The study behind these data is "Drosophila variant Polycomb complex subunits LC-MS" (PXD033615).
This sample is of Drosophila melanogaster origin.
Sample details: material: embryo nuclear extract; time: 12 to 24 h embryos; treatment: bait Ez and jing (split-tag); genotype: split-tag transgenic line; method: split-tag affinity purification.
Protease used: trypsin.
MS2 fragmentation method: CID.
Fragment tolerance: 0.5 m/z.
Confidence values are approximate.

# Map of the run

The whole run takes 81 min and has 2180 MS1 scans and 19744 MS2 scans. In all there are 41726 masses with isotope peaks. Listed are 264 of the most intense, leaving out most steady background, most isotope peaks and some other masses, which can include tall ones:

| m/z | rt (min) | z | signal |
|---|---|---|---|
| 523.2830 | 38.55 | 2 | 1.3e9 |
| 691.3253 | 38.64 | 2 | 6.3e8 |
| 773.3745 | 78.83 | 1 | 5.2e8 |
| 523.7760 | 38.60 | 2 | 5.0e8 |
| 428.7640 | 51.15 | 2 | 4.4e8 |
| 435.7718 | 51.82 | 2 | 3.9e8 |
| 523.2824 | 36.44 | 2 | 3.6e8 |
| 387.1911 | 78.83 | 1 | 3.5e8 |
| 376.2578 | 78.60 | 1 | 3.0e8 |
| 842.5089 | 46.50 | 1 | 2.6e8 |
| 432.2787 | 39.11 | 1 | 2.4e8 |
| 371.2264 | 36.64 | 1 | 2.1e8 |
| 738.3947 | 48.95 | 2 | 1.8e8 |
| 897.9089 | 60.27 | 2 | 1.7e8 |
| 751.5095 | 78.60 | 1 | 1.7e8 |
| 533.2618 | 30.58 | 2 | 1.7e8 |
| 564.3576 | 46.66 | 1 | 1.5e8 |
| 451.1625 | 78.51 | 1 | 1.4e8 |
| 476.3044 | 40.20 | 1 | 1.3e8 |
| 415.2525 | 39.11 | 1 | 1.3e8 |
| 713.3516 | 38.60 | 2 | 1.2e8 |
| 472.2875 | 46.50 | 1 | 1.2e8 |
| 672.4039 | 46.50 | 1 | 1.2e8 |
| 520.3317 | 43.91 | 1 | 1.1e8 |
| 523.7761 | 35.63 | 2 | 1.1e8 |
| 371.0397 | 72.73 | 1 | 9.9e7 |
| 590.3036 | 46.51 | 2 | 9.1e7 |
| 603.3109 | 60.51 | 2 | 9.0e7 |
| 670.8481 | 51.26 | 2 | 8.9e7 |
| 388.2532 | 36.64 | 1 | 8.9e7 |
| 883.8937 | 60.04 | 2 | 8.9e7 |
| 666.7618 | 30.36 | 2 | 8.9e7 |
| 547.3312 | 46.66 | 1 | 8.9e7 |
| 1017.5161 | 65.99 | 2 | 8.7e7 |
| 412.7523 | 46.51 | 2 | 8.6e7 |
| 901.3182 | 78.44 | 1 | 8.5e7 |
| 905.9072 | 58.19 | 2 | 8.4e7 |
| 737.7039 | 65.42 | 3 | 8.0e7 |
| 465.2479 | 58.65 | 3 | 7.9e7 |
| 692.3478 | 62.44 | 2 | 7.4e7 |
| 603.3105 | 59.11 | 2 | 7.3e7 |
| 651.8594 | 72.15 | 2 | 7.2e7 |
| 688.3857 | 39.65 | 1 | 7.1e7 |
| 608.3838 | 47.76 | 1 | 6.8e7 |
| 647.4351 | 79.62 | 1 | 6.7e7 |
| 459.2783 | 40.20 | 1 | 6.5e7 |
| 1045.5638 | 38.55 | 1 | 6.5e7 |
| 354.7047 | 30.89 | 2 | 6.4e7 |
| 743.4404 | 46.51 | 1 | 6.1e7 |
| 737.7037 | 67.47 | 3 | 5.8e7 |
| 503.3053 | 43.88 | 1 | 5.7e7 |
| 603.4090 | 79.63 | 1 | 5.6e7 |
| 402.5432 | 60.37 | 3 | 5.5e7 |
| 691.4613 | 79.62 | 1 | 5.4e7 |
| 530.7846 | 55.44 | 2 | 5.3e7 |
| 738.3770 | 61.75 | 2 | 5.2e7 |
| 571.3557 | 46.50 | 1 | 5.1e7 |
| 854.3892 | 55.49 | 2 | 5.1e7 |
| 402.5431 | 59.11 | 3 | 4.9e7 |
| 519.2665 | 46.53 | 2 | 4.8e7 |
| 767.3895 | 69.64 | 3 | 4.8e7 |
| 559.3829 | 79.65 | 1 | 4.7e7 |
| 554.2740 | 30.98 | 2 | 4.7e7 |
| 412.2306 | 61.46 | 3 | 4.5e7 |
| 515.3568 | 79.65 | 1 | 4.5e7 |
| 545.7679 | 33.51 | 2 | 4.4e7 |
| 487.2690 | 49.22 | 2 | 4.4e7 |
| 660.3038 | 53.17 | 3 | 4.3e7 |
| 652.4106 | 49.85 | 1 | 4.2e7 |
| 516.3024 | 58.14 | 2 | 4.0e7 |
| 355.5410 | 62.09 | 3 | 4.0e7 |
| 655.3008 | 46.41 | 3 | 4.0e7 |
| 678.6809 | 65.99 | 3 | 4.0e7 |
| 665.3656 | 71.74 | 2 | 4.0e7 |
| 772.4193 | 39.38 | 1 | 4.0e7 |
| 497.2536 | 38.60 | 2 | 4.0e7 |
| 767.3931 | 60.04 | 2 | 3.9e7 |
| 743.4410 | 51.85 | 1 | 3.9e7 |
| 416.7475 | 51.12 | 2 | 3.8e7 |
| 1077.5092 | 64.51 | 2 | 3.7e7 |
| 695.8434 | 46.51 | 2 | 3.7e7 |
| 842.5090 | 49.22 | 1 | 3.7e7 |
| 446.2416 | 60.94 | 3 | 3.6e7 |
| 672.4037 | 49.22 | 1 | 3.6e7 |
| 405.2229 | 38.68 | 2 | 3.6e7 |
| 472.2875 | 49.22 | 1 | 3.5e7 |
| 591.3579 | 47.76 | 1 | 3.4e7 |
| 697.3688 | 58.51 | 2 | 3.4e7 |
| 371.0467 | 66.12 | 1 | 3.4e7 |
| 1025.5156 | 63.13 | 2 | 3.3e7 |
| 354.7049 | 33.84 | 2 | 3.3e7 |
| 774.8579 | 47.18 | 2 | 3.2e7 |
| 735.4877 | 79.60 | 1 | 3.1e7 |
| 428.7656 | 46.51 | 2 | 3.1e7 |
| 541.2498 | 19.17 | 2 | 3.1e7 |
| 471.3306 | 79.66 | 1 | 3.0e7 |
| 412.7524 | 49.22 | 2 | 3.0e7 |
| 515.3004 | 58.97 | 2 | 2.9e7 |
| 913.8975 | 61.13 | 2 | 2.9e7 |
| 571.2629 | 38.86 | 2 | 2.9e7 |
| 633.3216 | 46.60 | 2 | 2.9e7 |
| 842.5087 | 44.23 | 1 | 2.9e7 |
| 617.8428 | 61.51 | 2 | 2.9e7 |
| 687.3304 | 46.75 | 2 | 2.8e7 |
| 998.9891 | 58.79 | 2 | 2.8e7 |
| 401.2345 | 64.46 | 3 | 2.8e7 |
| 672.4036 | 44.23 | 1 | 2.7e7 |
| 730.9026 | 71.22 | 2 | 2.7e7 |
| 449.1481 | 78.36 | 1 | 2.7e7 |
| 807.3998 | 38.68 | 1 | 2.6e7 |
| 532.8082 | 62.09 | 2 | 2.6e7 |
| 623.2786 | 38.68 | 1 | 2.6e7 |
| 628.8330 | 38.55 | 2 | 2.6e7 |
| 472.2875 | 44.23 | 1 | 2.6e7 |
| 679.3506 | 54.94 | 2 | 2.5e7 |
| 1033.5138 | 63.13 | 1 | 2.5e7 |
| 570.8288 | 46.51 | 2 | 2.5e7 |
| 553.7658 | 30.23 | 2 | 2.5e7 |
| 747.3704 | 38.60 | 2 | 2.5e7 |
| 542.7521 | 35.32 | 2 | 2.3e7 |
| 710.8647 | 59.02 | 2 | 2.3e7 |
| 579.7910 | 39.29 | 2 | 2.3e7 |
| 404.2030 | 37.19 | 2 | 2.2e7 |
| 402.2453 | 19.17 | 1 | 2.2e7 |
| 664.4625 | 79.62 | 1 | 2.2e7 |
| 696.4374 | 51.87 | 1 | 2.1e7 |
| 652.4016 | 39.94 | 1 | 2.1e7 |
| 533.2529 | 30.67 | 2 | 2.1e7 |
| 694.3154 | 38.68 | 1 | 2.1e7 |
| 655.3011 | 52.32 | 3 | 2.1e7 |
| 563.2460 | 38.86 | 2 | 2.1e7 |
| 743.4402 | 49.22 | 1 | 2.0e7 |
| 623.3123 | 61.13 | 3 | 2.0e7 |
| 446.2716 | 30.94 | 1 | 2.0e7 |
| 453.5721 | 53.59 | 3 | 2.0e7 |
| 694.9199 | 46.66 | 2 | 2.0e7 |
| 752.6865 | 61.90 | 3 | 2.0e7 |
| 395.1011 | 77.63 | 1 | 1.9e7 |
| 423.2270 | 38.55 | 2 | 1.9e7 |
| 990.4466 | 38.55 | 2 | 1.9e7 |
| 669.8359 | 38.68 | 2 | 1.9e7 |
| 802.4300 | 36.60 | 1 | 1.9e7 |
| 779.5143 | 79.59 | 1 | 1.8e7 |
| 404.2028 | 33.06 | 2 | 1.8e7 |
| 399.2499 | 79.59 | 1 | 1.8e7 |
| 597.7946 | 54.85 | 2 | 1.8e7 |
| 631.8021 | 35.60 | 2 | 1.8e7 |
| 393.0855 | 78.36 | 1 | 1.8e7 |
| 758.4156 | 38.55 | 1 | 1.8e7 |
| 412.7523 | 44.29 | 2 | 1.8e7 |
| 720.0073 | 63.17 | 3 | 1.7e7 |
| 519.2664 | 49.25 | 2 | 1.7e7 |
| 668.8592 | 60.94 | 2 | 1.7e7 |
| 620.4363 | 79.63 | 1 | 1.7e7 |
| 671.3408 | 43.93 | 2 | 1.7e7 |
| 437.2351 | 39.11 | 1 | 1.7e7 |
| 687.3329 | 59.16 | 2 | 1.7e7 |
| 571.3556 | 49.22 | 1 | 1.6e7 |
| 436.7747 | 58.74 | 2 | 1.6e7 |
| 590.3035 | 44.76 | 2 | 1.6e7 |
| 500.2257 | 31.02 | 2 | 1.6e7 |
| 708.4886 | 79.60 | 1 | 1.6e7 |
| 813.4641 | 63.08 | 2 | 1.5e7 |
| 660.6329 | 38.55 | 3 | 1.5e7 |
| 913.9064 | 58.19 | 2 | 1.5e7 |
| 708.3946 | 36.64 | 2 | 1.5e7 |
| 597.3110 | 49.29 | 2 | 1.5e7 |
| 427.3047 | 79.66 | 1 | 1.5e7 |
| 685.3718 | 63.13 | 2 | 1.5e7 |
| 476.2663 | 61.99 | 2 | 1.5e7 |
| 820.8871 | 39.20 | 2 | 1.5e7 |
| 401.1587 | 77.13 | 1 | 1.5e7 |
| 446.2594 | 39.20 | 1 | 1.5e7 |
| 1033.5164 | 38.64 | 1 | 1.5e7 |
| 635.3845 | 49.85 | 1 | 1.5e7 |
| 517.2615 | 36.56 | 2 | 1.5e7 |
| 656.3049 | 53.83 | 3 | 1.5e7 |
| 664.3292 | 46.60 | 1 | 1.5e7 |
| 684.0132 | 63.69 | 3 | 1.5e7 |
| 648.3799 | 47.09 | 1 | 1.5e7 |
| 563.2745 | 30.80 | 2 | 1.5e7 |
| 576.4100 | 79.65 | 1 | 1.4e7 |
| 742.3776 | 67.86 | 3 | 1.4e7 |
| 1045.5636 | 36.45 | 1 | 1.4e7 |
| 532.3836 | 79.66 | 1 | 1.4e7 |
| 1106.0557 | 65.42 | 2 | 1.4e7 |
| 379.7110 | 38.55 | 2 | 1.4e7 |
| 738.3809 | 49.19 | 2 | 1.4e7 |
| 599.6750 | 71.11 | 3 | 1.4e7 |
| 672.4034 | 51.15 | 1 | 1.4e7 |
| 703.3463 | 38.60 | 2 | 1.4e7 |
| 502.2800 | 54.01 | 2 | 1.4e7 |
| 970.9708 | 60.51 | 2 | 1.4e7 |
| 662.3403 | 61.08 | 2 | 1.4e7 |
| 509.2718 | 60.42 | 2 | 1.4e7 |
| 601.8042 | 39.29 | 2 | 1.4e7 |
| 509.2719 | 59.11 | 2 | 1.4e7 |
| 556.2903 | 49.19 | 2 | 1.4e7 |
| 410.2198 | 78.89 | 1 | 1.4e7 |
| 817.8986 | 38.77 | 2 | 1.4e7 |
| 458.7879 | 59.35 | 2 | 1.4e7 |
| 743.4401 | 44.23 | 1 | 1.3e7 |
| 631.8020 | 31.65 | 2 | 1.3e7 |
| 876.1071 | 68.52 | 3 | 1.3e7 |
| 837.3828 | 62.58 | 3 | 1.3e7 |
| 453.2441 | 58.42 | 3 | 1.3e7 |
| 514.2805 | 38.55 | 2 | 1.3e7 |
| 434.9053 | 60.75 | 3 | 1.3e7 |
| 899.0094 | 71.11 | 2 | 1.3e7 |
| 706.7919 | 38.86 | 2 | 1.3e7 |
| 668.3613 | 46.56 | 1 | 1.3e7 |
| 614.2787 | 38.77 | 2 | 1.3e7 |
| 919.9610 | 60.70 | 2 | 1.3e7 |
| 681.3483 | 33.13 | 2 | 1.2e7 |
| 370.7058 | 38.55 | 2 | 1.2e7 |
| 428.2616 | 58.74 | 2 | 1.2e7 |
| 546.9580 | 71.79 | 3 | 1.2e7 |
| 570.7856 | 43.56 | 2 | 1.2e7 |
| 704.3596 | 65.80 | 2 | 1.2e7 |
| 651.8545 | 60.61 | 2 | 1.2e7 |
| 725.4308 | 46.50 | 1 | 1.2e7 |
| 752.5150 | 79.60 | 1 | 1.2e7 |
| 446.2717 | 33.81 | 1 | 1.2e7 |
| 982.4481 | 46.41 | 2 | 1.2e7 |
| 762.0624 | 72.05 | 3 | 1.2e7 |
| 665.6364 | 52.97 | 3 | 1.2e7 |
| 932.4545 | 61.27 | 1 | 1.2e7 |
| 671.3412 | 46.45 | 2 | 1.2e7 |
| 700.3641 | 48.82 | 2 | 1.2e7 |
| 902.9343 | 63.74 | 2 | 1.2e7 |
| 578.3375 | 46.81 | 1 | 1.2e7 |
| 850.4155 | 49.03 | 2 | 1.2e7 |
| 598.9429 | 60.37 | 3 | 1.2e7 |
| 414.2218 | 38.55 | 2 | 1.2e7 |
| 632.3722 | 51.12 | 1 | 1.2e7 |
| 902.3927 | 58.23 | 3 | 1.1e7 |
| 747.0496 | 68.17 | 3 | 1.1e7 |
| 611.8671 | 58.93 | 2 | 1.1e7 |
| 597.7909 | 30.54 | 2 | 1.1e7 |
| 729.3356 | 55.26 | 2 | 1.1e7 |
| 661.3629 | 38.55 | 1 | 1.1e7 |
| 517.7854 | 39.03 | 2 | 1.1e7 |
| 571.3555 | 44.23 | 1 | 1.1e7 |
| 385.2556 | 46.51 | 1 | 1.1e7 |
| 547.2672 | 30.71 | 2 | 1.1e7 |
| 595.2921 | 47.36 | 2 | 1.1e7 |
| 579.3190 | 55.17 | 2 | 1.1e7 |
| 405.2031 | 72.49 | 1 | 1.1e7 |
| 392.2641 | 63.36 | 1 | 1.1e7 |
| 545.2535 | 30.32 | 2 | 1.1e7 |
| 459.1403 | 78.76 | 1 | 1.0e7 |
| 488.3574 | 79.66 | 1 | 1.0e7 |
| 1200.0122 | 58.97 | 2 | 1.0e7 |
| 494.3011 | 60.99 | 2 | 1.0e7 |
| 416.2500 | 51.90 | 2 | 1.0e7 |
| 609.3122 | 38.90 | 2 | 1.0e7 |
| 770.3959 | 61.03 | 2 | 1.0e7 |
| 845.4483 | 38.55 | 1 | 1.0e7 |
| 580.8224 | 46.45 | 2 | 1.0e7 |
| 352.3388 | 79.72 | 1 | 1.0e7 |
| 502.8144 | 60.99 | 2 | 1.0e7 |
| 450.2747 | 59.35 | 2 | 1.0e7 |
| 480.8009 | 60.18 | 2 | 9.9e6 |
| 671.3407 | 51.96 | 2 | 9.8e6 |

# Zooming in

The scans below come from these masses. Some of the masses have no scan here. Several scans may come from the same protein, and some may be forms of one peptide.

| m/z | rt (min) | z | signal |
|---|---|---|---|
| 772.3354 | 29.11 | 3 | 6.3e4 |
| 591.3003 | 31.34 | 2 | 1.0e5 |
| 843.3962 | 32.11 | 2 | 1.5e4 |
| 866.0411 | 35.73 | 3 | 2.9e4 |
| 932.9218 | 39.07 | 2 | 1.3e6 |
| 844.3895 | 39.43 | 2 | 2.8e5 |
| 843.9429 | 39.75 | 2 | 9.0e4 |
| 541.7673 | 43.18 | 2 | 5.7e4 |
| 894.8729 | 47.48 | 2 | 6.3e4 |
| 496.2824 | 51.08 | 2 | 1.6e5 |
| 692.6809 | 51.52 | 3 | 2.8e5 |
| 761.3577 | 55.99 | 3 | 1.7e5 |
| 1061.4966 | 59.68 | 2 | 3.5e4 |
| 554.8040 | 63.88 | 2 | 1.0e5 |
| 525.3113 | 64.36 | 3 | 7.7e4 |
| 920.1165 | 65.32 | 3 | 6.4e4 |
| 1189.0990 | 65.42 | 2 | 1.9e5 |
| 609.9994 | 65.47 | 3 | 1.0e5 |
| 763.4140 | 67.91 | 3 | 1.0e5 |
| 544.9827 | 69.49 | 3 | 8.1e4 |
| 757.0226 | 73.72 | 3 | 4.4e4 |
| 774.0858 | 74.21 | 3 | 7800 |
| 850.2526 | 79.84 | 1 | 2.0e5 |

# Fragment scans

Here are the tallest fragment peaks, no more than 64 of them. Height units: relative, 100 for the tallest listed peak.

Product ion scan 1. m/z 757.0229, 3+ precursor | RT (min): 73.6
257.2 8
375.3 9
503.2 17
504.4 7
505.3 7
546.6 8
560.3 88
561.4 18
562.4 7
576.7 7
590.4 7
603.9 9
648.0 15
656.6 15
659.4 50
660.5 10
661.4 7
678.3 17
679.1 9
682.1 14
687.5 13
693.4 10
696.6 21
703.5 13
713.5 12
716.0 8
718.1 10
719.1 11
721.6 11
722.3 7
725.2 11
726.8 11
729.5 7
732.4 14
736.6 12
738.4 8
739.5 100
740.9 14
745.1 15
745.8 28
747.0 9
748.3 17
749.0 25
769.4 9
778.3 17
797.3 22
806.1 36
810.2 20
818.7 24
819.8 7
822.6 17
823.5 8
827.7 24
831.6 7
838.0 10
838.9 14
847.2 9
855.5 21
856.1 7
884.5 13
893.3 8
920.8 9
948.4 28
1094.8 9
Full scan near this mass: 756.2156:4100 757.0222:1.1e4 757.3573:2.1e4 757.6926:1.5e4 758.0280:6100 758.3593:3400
What it could be:
1. AASPTLSDSGSNSSGSGGGSGSVKSK (tentative)
Protein: Verprolin 1, isoform G (Vrp1, A8DYL3), if the peptide is right
Assignments: 375.3 y(8)^2, 806.1 y(9), 856.1 y(20)-18^2, 732.4 b(17)^2 or y(8)-17

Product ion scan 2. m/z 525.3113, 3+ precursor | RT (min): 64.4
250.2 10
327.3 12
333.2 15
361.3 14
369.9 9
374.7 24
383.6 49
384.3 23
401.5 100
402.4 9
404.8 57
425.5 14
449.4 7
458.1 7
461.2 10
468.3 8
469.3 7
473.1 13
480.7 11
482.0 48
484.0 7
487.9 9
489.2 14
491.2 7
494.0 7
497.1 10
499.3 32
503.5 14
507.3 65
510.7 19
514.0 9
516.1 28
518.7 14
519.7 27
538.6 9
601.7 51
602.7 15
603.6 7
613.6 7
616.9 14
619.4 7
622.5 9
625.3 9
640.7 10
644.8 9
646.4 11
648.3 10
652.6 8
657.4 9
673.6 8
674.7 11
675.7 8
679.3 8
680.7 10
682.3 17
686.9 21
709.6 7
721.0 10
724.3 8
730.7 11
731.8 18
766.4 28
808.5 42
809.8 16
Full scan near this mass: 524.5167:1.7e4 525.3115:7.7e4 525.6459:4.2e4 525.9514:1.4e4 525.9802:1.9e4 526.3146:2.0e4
What it could be:
1. IPSRNPTPVLPGAVR (firm)
Protein: Jumonji, AT rich interactive domain protein 2 (Jarid2, Q9VT00)
Assignments: 499.3 y(5), 808.5 y(8), 404.8 y(8)^2, 682.3 y(13)^2, 333.2 b(6)^2, 766.4 b(7), 383.6 b(7)^2, 482.0 b(9)^2, 538.6 b(10)^2, 648.3 b(6)-17

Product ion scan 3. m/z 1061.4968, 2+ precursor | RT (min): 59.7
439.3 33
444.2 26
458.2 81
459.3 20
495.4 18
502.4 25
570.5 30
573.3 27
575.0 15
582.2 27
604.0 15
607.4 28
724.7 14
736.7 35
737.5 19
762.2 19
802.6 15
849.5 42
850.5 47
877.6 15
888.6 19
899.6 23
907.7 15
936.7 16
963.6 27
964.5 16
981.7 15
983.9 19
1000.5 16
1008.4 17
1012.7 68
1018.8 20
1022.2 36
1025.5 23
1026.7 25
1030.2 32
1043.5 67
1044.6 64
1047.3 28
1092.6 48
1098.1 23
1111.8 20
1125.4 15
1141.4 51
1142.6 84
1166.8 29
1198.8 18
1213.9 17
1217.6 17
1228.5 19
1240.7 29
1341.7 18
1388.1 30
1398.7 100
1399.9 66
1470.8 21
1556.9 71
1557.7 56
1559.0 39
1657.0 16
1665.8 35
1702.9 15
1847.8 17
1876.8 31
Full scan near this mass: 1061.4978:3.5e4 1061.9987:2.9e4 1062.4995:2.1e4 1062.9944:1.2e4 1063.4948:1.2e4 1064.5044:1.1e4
What it could be:
1. M[Oxidation]VGYVSAGTVEYLYDPEGR (firm)
Protein: Acetyl-CoA carboxylase, isoform A (Acc, A1Z784)
Assignments: 458.2 y(4), 573.3 y(5), 849.5 y(7), 1012.7 y(8), 1141.4 y(9), 1240.7 y(10), 1341.7 y(11), 1398.7 y(12), 1556.9 y(14), 981.7 b(10), 963.6 b(10)-18, 1092.6 b(11)-18, 439.3 a(4), 459.3 y(4) isotope, 964.5 b(10)-18 isotope, 1557.7 y(14) isotope

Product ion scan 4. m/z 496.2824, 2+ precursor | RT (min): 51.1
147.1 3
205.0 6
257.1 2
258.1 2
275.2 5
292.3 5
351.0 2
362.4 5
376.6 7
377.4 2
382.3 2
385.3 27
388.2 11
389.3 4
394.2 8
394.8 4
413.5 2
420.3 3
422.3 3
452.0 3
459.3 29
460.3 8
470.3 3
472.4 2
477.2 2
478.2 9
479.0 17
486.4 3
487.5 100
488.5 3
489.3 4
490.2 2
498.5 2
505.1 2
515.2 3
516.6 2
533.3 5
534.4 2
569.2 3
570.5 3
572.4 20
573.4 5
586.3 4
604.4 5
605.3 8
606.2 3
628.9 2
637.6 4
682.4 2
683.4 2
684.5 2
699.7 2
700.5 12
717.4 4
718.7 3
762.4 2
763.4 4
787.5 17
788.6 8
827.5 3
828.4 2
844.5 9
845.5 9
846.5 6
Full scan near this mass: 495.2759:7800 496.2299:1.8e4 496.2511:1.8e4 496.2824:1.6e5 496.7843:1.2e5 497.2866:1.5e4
What it could be:
1. FGSQLALQK (firm)
Protein: Zinc finger protein jing (jing, Q7KHG2)
Assignments: 147.1 y(1), 275.2 y(2), 388.2 y(3), 459.3 y(4), 572.4 y(5), 700.5 y(6), 787.5 y(7), 394.2 y(7)^2, 844.5 y(8), 420.3 b(4), 533.3 b(5), 604.4 b(6), 717.4 b(7), 845.5 b(8), 257.1 y(2)-18, 683.4 y(6)-17, 385.3 y(7)-18^2, 515.2 b(5)-18, 586.3 b(6)-18, 487.5 parent-18^2, 389.3 y(3) isotope, 460.3 y(4) isotope, 534.4 b(5) isotope, 573.4 y(5) isotope, 788.6 y(7) isotope, 846.5 b(8) isotope

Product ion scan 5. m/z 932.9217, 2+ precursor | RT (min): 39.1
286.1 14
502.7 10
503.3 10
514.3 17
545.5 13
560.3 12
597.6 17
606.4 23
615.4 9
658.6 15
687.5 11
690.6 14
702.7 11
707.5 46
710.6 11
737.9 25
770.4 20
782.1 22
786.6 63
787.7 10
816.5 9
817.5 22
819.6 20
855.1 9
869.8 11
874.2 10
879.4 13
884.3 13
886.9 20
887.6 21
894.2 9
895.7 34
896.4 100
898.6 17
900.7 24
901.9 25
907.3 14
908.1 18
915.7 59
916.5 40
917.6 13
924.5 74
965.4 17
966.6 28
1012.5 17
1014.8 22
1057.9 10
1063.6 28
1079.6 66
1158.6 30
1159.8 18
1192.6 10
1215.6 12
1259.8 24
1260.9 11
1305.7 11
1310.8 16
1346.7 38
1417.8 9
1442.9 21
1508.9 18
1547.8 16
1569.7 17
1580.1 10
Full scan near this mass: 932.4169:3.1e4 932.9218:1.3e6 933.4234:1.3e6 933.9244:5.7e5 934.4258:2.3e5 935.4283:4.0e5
What it could be:
1. TLAQMQLNEETSNSNQG (firm)
Protein: Acetyl-CoA carboxylase, isoform A (Acc, A1Z784)
Assignments: 606.4 y(6), 707.5 y(7), 965.4 y(9), 1079.6 y(10), 1192.6 y(11), 545.5 b(5), 786.6 b(7), 900.7 b(8), 1158.6 b(10), 1259.8 b(11), 1346.7 b(12), 1547.8 b(14), 1012.5 b(9)-17, 1442.9 b(13)-18, 787.7 b(7) isotope, 1159.8 b(10) isotope, 1260.9 b(11) isotope

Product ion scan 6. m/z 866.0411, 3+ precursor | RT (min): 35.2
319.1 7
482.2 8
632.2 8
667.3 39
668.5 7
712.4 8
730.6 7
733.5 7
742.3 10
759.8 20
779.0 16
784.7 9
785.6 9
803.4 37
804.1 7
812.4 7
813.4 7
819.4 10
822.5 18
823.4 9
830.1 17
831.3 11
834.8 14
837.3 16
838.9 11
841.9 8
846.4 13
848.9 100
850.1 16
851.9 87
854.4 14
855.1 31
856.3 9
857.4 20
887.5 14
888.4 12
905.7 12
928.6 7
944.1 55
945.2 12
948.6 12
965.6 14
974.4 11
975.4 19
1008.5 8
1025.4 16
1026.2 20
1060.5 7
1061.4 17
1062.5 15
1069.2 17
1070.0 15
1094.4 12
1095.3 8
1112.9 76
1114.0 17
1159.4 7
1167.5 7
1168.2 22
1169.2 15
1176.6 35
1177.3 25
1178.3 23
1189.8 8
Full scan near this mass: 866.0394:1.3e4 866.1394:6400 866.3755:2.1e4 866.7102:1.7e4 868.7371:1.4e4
What it could be:
1. SRQSSYGQHGSGSSQ[Deamidated]SSGYGQYGSR (tentative)
2. SRQ[Deamidated]SSYGQHGSGSSQSSGYGQYGSR (speculative)
3. SRQSSYGQ[Deamidated]HGSGSSQSSGYGQYGSR (speculative)
4. SRQSSYGQHGSGSSQSSGYGQ[Deamidated]YGSR (speculative)
The site of the modification is ambiguous.
Assignments (first sequence): 319.1 y(3), 482.2 y(4), 667.3 y(6), 830.1 y(7), 887.5 y(8), 974.4 y(9), 1061.4 y(10), 851.9 y(17)^2, 944.1 y(19)^2, 1026.2 y(20)^2, 1112.9 y(22)^2, 1177.3 y(23)^2, 837.3 y(24)^3, 855.1 b(17)^2, 965.6 b(19)^2, 813.4 y(7)-17, 846.4 b(17)-18^2, 1168.2 b(23)^2 or y(23)-18^2, 668.5 y(6) isotope

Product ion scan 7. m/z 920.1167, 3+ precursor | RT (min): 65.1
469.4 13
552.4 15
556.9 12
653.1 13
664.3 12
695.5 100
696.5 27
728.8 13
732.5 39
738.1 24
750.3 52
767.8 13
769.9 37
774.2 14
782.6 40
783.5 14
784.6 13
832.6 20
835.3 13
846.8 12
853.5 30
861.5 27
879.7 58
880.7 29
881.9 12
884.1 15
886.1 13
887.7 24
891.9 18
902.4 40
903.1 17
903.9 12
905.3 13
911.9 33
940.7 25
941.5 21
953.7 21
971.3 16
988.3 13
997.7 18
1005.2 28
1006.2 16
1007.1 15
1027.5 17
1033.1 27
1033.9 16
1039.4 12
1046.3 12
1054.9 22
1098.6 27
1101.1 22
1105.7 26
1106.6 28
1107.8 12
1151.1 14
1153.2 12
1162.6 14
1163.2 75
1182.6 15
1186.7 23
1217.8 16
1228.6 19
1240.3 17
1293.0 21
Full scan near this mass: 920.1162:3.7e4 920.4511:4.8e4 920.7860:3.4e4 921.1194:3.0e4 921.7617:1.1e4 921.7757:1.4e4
What it could be:
1. NPVAGIVVEPIQSEGGDNEASPEFFR (good)
Protein: (S)-3-amino-2-methylpropionate transaminase (Gabat, Q8MYV0)
Assignments: 469.4 y(3), 695.5 y(5), 782.6 y(6), 853.5 y(7), 940.7 y(17)^2, 1005.2 y(18)^2, 1054.9 y(19)^2, 552.4 b(6), 879.7 b(9), 1217.8 b(12), 653.1 b(13)^2, 953.7 b(19)^2, 1293.0 b(25)^2, 732.5 b(8)-18, 696.5 y(5) isotope, 783.5 y(6) isotope, 880.7 b(9) isotope

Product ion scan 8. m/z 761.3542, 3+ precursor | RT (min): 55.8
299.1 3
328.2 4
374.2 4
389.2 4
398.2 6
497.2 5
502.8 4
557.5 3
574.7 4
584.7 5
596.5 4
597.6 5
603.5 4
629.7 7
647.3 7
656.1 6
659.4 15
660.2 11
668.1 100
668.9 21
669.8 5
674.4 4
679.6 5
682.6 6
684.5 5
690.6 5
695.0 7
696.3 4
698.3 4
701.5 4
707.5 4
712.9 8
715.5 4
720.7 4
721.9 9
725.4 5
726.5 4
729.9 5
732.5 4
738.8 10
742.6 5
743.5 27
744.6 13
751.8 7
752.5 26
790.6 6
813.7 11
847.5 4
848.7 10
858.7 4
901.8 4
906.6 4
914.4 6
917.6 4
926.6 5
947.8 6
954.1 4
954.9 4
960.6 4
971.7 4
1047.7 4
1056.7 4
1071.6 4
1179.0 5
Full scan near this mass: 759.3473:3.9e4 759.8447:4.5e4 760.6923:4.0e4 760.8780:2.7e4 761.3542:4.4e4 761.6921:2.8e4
What it could be: none found

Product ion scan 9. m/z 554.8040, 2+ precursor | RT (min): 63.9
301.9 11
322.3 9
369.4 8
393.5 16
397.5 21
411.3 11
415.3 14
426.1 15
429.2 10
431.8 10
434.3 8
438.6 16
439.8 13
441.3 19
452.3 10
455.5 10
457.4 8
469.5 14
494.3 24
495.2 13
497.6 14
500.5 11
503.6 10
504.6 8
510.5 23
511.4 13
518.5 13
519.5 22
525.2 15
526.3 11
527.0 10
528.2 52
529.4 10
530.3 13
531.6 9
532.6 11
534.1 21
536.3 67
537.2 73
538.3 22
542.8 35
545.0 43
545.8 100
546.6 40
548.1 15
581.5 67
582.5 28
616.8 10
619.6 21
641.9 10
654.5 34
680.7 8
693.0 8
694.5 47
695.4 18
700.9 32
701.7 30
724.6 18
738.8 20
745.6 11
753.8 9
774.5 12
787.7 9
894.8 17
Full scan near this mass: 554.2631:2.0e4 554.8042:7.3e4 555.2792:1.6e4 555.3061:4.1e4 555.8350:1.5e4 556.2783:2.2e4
What it could be:
1. VDSLLSTAFR (firm)
Protein: Zinc finger protein jing (jing, Q7KHG2)
Assignments: 322.3 y(2), 393.5 y(3), 494.3 y(4), 581.5 y(5), 694.5 y(6), 415.3 b(4), 528.2 b(5), 545.8 parent-18^2, 582.5 y(5) isotope, 695.4 y(6) isotope

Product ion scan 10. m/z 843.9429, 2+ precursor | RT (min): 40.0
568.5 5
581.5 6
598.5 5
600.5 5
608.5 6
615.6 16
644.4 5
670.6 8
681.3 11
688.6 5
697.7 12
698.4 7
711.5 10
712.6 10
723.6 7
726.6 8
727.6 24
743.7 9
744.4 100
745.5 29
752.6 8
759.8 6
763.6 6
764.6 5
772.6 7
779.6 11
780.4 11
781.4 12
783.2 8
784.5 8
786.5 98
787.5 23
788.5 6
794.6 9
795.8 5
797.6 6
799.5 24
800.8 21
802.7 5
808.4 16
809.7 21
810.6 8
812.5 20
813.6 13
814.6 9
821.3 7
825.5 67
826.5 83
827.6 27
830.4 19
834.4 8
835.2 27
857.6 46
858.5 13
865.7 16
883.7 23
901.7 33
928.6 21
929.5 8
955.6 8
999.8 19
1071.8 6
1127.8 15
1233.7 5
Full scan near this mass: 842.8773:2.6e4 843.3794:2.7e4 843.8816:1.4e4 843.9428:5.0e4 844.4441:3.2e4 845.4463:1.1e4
What it could be:
1. ASTSAAAGAAAAPGASSLVR (good)
Protein: Jumonji, AT rich interactive domain protein 2 (Jarid2, Q9VT00)
Assignments: 786.5 y(8), 857.6 y(9), 928.6 y(10), 999.8 y(11), 1127.8 y(13), 688.6 b(9), 830.4 b(11), 901.7 b(12), 812.5 b(11)-18, 835.2 parent-18^2, 787.5 y(8) isotope, 813.6 b(11)-18 isotope, 858.5 y(9) isotope, 929.5 y(10) isotope

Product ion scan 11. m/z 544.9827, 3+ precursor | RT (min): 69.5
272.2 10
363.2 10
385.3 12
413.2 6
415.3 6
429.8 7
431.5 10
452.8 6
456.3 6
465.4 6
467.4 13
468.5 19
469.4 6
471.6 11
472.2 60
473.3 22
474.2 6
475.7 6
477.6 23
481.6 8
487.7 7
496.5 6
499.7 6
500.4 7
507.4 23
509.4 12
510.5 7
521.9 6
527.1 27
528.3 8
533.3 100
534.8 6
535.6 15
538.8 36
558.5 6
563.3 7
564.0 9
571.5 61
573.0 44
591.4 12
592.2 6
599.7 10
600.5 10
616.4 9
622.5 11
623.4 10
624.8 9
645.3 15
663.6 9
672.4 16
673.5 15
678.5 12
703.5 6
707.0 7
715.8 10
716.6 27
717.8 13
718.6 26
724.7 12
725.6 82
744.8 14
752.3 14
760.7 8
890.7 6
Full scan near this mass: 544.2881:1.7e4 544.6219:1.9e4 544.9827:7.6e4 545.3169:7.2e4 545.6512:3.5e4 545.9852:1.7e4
What it could be: no confident match

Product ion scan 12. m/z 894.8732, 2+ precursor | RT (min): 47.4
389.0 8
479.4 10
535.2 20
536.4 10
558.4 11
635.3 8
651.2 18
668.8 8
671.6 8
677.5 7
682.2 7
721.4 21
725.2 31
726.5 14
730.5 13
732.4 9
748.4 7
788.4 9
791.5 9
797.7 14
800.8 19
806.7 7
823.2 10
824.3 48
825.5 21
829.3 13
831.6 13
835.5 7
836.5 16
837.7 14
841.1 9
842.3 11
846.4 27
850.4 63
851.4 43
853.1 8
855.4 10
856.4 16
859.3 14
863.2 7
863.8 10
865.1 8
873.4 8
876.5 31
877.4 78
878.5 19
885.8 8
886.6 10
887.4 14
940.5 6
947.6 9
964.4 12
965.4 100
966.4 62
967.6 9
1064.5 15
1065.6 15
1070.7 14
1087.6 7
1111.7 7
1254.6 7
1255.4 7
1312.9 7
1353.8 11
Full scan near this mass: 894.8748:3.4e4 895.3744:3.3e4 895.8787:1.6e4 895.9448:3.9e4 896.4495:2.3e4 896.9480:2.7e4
What it could be:
1. [Acetyl]-M[Oxidation]EGSDFVDPAFSSGER (good)
Protein: Host cell factor (Hcf, Q9V4C8)
Assignments: 535.2 y(5), 682.2 y(6), 850.4 y(8), 965.4 y(9), 1064.5 y(10), 725.2 b(6), 824.3 b(7), 1254.6 b(11), 885.8 parent-18^2, 851.4 y(8) isotope, 966.4 y(9) isotope

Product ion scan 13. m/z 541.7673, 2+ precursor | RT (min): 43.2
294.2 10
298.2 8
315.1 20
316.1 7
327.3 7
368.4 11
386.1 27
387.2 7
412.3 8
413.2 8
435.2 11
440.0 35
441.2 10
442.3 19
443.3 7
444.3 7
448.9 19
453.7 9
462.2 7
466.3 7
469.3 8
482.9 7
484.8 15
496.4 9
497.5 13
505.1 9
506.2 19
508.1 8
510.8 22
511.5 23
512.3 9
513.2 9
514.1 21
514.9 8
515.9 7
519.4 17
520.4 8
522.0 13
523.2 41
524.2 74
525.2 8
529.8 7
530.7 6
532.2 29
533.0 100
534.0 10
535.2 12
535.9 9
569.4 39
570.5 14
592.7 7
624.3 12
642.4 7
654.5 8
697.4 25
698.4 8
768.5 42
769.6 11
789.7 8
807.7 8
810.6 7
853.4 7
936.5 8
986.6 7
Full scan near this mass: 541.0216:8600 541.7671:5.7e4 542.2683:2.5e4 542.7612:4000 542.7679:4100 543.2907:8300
What it could be:
1. ADQAQGAFFK (firm)
Protein: LD38046p (Ipod, Q9W2X1)
Assignments: 294.2 y(2), 441.2 y(3), 569.4 y(5), 697.4 y(6), 768.5 y(7), 448.9 y(8)^2, 506.2 y(9)^2, 315.1 b(3), 386.1 b(4), 514.1 b(5), 642.4 b(7), 936.5 b(9), 298.2 b(3)-17, 496.4 b(5)-18, 624.3 b(7)-18, 533.0 parent-18^2, 387.2 b(4) isotope, 570.5 y(5) isotope, 698.4 y(6) isotope, 769.6 y(7) isotope

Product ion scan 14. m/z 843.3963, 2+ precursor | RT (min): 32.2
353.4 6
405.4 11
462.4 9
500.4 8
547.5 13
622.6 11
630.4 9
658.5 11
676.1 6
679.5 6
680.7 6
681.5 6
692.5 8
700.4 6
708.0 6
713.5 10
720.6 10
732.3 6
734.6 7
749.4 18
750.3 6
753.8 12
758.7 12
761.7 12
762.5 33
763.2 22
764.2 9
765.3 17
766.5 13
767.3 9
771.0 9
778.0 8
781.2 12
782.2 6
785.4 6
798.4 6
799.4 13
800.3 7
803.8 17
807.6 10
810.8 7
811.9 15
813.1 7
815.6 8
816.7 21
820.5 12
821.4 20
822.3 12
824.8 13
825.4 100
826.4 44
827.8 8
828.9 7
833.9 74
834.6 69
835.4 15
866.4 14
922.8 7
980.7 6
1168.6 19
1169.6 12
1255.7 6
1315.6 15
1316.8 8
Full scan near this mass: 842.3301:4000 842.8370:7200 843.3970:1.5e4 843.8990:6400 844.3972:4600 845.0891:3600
What it could be:
1. AVTVM[Oxidation]STNTSMAASGNK (firm)
Protein: Host cell factor (Hcf, Q9V4C8)
Assignments: 405.4 y(4), 547.5 y(6), 765.3 y(8), 866.4 y(9), 1168.6 y(12), 1315.6 y(13), 658.5 y(13)^2, 708.0 y(14)^2, 758.7 y(15)^2, 820.5 b(8), 353.4 b(4)-18, 500.4 b(5)-18, 833.9 parent-18^2, 1169.6 y(12) isotope

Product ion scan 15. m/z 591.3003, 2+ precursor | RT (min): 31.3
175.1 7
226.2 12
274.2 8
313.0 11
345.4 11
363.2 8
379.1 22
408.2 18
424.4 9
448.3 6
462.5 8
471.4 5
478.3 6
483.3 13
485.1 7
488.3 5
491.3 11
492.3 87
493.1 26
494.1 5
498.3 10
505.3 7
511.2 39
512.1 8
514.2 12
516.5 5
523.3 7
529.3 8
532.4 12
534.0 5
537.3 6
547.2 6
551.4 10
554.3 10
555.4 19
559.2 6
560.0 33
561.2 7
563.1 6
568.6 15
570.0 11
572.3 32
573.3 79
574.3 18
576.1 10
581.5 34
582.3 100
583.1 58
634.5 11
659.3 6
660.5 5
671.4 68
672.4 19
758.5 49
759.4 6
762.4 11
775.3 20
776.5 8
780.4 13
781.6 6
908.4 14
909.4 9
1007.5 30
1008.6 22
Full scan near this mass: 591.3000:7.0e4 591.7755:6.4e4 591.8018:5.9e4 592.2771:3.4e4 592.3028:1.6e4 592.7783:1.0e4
What it could be:
1. [Gln->pyro-Glu]-QSPQSPTQAVR (firm)
Protein: Acetyl-CoA carboxylase, isoform A (Acc, A1Z784)
Assignments: 175.1 y(1), 274.2 y(2), 574.3 y(5), 671.4 y(6), 758.5 y(7), 492.3 y(9)^2, 511.2 b(5), 908.4 b(9), 1007.5 b(10), 483.3 y(9)-18^2 or a(5), 582.3 parent-18^2, 512.1 b(5) isotope, 672.4 y(6) isotope, 759.4 y(7) isotope, 909.4 b(9) isotope, 1008.6 b(10) isotope

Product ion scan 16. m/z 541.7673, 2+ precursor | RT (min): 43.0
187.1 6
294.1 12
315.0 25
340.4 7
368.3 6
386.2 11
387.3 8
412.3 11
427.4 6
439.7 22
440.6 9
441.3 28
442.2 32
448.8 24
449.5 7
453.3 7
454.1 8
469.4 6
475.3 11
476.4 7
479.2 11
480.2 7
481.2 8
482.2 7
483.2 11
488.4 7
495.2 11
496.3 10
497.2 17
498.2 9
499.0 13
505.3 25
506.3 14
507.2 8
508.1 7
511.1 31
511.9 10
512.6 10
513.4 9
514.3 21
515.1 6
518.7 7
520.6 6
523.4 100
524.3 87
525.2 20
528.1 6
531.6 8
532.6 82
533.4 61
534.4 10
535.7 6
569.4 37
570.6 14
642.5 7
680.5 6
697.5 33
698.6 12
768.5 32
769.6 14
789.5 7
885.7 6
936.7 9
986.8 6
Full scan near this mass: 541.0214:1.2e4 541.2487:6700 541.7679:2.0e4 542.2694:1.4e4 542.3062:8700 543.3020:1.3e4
Same precursor as scan 13 and at about the same time. Recurring here: scan 13's b(4), b(5), y(2), y(3), y(5), y(6), y(7) and y(8)^2.
What it could be:
1. ADQAQGAFFK (firm)
Protein: LD38046p (Ipod, Q9W2X1)
Assignments: 294.1 y(2), 441.3 y(3), 569.4 y(5), 697.5 y(6), 768.5 y(7), 448.8 y(8)^2, 187.1 b(2), 315.0 b(3), 386.2 b(4), 514.3 b(5), 789.5 b(8), 495.2 y(4)-17, 368.3 b(4)-18, 497.2 b(5)-17, 532.6 parent-18^2, 515.1 b(5) isotope, 570.6 y(5) isotope, 698.6 y(6) isotope, 769.6 y(7) isotope

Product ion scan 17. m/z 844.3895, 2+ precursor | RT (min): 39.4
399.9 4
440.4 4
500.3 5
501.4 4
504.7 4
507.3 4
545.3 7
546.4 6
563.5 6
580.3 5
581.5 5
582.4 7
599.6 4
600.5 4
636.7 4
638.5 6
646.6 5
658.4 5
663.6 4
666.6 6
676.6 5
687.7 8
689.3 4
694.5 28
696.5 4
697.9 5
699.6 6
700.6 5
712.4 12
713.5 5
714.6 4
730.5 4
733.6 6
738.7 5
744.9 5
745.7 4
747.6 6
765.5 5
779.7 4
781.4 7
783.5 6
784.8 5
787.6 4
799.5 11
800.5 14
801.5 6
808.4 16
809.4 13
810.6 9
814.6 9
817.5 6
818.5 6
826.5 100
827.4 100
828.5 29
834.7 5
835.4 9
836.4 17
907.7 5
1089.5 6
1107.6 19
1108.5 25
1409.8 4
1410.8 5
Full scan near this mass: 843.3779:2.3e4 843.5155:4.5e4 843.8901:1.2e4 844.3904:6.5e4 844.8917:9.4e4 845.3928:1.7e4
What it could be:
1. M[Oxidation]SGDLSSNVTVSVTSST (fair)
Assignments: 581.5 y(6), 781.4 y(8), 694.5 b(7), 808.4 b(8), 1107.6 b(11), 1089.5 b(11)-18, 835.4 parent-18^2

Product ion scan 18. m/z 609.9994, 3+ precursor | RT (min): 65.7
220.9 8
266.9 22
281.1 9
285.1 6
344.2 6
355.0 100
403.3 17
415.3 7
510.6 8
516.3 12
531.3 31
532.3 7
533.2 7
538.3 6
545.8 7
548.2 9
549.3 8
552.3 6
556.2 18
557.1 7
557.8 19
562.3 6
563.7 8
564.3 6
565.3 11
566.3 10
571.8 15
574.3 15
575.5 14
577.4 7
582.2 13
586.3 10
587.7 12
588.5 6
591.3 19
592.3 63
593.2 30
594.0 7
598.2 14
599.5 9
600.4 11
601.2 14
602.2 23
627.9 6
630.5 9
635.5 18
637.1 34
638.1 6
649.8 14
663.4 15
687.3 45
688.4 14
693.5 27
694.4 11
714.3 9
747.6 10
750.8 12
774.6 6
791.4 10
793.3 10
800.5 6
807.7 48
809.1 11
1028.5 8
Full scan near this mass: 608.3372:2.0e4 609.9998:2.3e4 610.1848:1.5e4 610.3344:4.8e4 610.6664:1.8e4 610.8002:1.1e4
What it could be:
1. ITDIIGKDDGLGVENLR (firm)
Protein: Acetyl-CoA carboxylase, isoform A (Acc, A1Z784)
Assignments: 531.3 y(4), 630.5 y(5), 687.3 y(6), 344.2 y(6)^2, 800.5 y(7), 637.1 y(12)^2, 693.5 y(13)^2, 807.7 y(15)^2, 556.2 b(5), 1028.5 b(10), 649.8 b(13)^2, 714.3 b(14)^2, 627.9 y(12)-18^2, 538.3 b(5)-18, 562.3 b(11)-18^2, 532.3 y(4) isotope, 557.1 b(5) isotope, 688.4 y(6) isotope

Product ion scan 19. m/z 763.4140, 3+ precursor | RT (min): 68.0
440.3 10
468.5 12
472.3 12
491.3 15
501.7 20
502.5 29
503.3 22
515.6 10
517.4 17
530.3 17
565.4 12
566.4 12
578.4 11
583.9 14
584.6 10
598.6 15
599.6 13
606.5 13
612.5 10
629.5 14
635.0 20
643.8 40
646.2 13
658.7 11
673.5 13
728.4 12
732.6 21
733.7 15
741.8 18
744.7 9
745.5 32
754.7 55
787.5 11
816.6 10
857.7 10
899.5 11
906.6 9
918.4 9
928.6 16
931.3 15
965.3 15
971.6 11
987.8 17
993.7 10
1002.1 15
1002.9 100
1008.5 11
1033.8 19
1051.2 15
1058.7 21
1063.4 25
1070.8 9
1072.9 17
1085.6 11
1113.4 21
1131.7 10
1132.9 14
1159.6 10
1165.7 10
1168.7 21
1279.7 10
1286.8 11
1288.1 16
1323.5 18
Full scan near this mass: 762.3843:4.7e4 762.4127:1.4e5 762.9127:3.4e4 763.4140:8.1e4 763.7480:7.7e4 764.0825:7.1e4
What it could be:
1. TLTGKTITLEVEPSDTIENVK (tentative)
Protein: Ubiquitin-ribosomal protein eL40 fusion protein (RpL40, P18101) (or a close relative), if the peptide is right
Assignments: 1002.9 y(9), 1131.7 y(10), 566.4 y(10)^2, 787.5 y(14)^2, 816.6 b(8), 1058.7 b(10), 530.3 b(10)^2, 1286.8 b(12), 643.8 b(12)^2, 965.3 b(18)^2, 584.6 b(6)-18 or y(5)-18

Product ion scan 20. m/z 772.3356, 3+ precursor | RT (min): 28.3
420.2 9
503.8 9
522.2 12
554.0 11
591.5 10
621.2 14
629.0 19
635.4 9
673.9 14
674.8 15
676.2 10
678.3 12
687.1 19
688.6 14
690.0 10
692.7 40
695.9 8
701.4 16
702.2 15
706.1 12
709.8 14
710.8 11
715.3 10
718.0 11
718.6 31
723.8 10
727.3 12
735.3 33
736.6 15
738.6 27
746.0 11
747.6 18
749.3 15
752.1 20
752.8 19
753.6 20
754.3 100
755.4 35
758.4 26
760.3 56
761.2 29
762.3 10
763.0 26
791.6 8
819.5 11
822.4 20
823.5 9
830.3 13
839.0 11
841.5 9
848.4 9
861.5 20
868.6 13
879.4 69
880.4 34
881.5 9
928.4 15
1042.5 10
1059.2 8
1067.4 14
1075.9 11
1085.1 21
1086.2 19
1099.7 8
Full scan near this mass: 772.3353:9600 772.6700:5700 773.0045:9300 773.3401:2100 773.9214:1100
What it could be: no confident match

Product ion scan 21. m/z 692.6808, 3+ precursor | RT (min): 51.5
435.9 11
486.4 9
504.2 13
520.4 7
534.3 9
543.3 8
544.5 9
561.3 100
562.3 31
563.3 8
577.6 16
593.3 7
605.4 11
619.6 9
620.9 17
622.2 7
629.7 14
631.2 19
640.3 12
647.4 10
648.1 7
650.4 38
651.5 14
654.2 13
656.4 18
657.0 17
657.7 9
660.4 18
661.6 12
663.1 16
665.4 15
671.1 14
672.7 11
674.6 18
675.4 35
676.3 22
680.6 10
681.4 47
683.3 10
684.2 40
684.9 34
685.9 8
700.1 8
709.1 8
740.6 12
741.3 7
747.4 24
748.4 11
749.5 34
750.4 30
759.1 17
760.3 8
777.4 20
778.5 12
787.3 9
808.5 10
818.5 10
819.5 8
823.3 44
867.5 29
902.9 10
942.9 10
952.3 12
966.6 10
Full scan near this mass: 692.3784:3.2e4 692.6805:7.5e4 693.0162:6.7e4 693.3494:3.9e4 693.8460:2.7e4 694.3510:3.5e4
What it could be: unassigned

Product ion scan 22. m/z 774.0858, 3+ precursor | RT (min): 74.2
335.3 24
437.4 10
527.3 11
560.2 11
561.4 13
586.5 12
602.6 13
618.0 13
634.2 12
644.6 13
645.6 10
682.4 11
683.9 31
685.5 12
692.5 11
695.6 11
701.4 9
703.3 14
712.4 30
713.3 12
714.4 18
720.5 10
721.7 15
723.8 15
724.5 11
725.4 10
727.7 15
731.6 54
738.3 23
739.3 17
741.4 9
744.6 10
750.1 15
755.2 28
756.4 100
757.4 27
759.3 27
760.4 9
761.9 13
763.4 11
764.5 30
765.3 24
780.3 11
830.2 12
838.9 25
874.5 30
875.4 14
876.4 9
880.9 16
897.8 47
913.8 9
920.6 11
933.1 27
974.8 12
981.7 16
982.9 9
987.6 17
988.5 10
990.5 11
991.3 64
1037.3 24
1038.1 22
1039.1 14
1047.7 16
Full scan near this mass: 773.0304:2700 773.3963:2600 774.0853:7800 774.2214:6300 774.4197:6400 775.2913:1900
What it could be:
1. GAVLDAGSLLGHLELDDPSLVTK (firm)
Protein: Acetyl-CoA carboxylase, isoform A (Acc, A1Z784)
Assignments: 644.6 y(6), 759.3 y(7), 874.5 y(8), 683.9 y(12)^2, 712.4 y(13)^2, 897.8 y(17)^2, 933.1 y(18)^2, 990.5 y(19)^2, 731.6 y(21)^3, 527.3 b(6), 838.9 b(17)^2, 1037.3 b(21)^2, 741.4 y(7)-18, 756.4 a(9), 987.6 y(9) or b(20)^2, 760.4 y(7) isotope, 875.4 y(8) isotope

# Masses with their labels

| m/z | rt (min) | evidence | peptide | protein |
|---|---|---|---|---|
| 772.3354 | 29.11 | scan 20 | no label | - |
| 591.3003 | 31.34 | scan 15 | [Gln->pyro-Glu]-QSPQSPTQAVR | Acc |
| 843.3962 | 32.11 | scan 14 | AVTVM[Oxidation]STNTSMAASGNK | Hcf |
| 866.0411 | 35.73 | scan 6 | SRQSSYGQHGSGSSQ[Deamidated]SSGYGQYGSR (only a guess) | - |
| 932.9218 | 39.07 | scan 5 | TLAQMQLNEETSNSNQG | Acc |
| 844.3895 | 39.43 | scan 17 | M[Oxidation]SGDLSSNVTVSVTSST (uncertain) | - |
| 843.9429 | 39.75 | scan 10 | ASTSAAAGAAAAPGASSLVR | Jarid2 |
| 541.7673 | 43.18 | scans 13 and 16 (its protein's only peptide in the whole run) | ADQAQGAFFK | Ipod (rests on one peptide) |
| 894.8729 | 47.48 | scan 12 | [Acetyl]-M[Oxidation]EGSDFVDPAFSSGER | Hcf |
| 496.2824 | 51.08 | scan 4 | FGSQLALQK | jing |
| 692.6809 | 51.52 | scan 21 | no label | - |
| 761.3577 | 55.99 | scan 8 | no label | - |
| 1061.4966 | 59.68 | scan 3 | M[Oxidation]VGYVSAGTVEYLYDPEGR | Acc |
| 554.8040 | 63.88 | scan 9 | VDSLLSTAFR | jing |
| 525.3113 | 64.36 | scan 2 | IPSRNPTPVLPGAVR | Jarid2 |
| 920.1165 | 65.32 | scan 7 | NPVAGIVVEPIQSEGGDNEASPEFFR | Gabat |
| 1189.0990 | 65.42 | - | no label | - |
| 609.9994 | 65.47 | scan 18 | ITDIIGKDDGLGVENLR | Acc |
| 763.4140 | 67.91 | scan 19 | TLTGKTITLEVEPSDTIENVK (only a guess) | RpL40 (or a close relative), if the peptide is right |
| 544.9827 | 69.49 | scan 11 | no label | - |
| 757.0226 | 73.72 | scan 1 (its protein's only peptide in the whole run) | AASPTLSDSGSNSSGSGGGSGSVKSK (only a guess) | Vrp1, if the peptide is right (rests on one peptide) |
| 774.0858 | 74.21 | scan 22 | GAVLDAGSLLGHLELDDPSLVTK | Acc |
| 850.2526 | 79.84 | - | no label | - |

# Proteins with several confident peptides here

- Scans 2 and 10: 2 peptides of Jumonji, AT rich interactive domain protein 2 (Jarid2, Q9VT00). These scans cover residues 213-227 and 1665-1684 of its 2351 residues.
- Scans 3, 5, 15, 18 and 22: 5 peptides of Acetyl-CoA carboxylase, isoform A (Acc, A1Z784). These scans cover residues 551-569, 943-965, 1650-1660, 1913-1929 and 2466-2482 of its 2482 residues.
- Scans 4 and 9: 2 peptides of Zinc finger protein jing (jing, Q7KHG2). These scans cover residues 1225-1233 and 1370-1379 of its 1486 residues.
- Scans 12 and 14: 2 peptides of Host cell factor (Hcf, Q9V4C8). These scans cover residues 1-16 and 918-934 of its 1500 residues.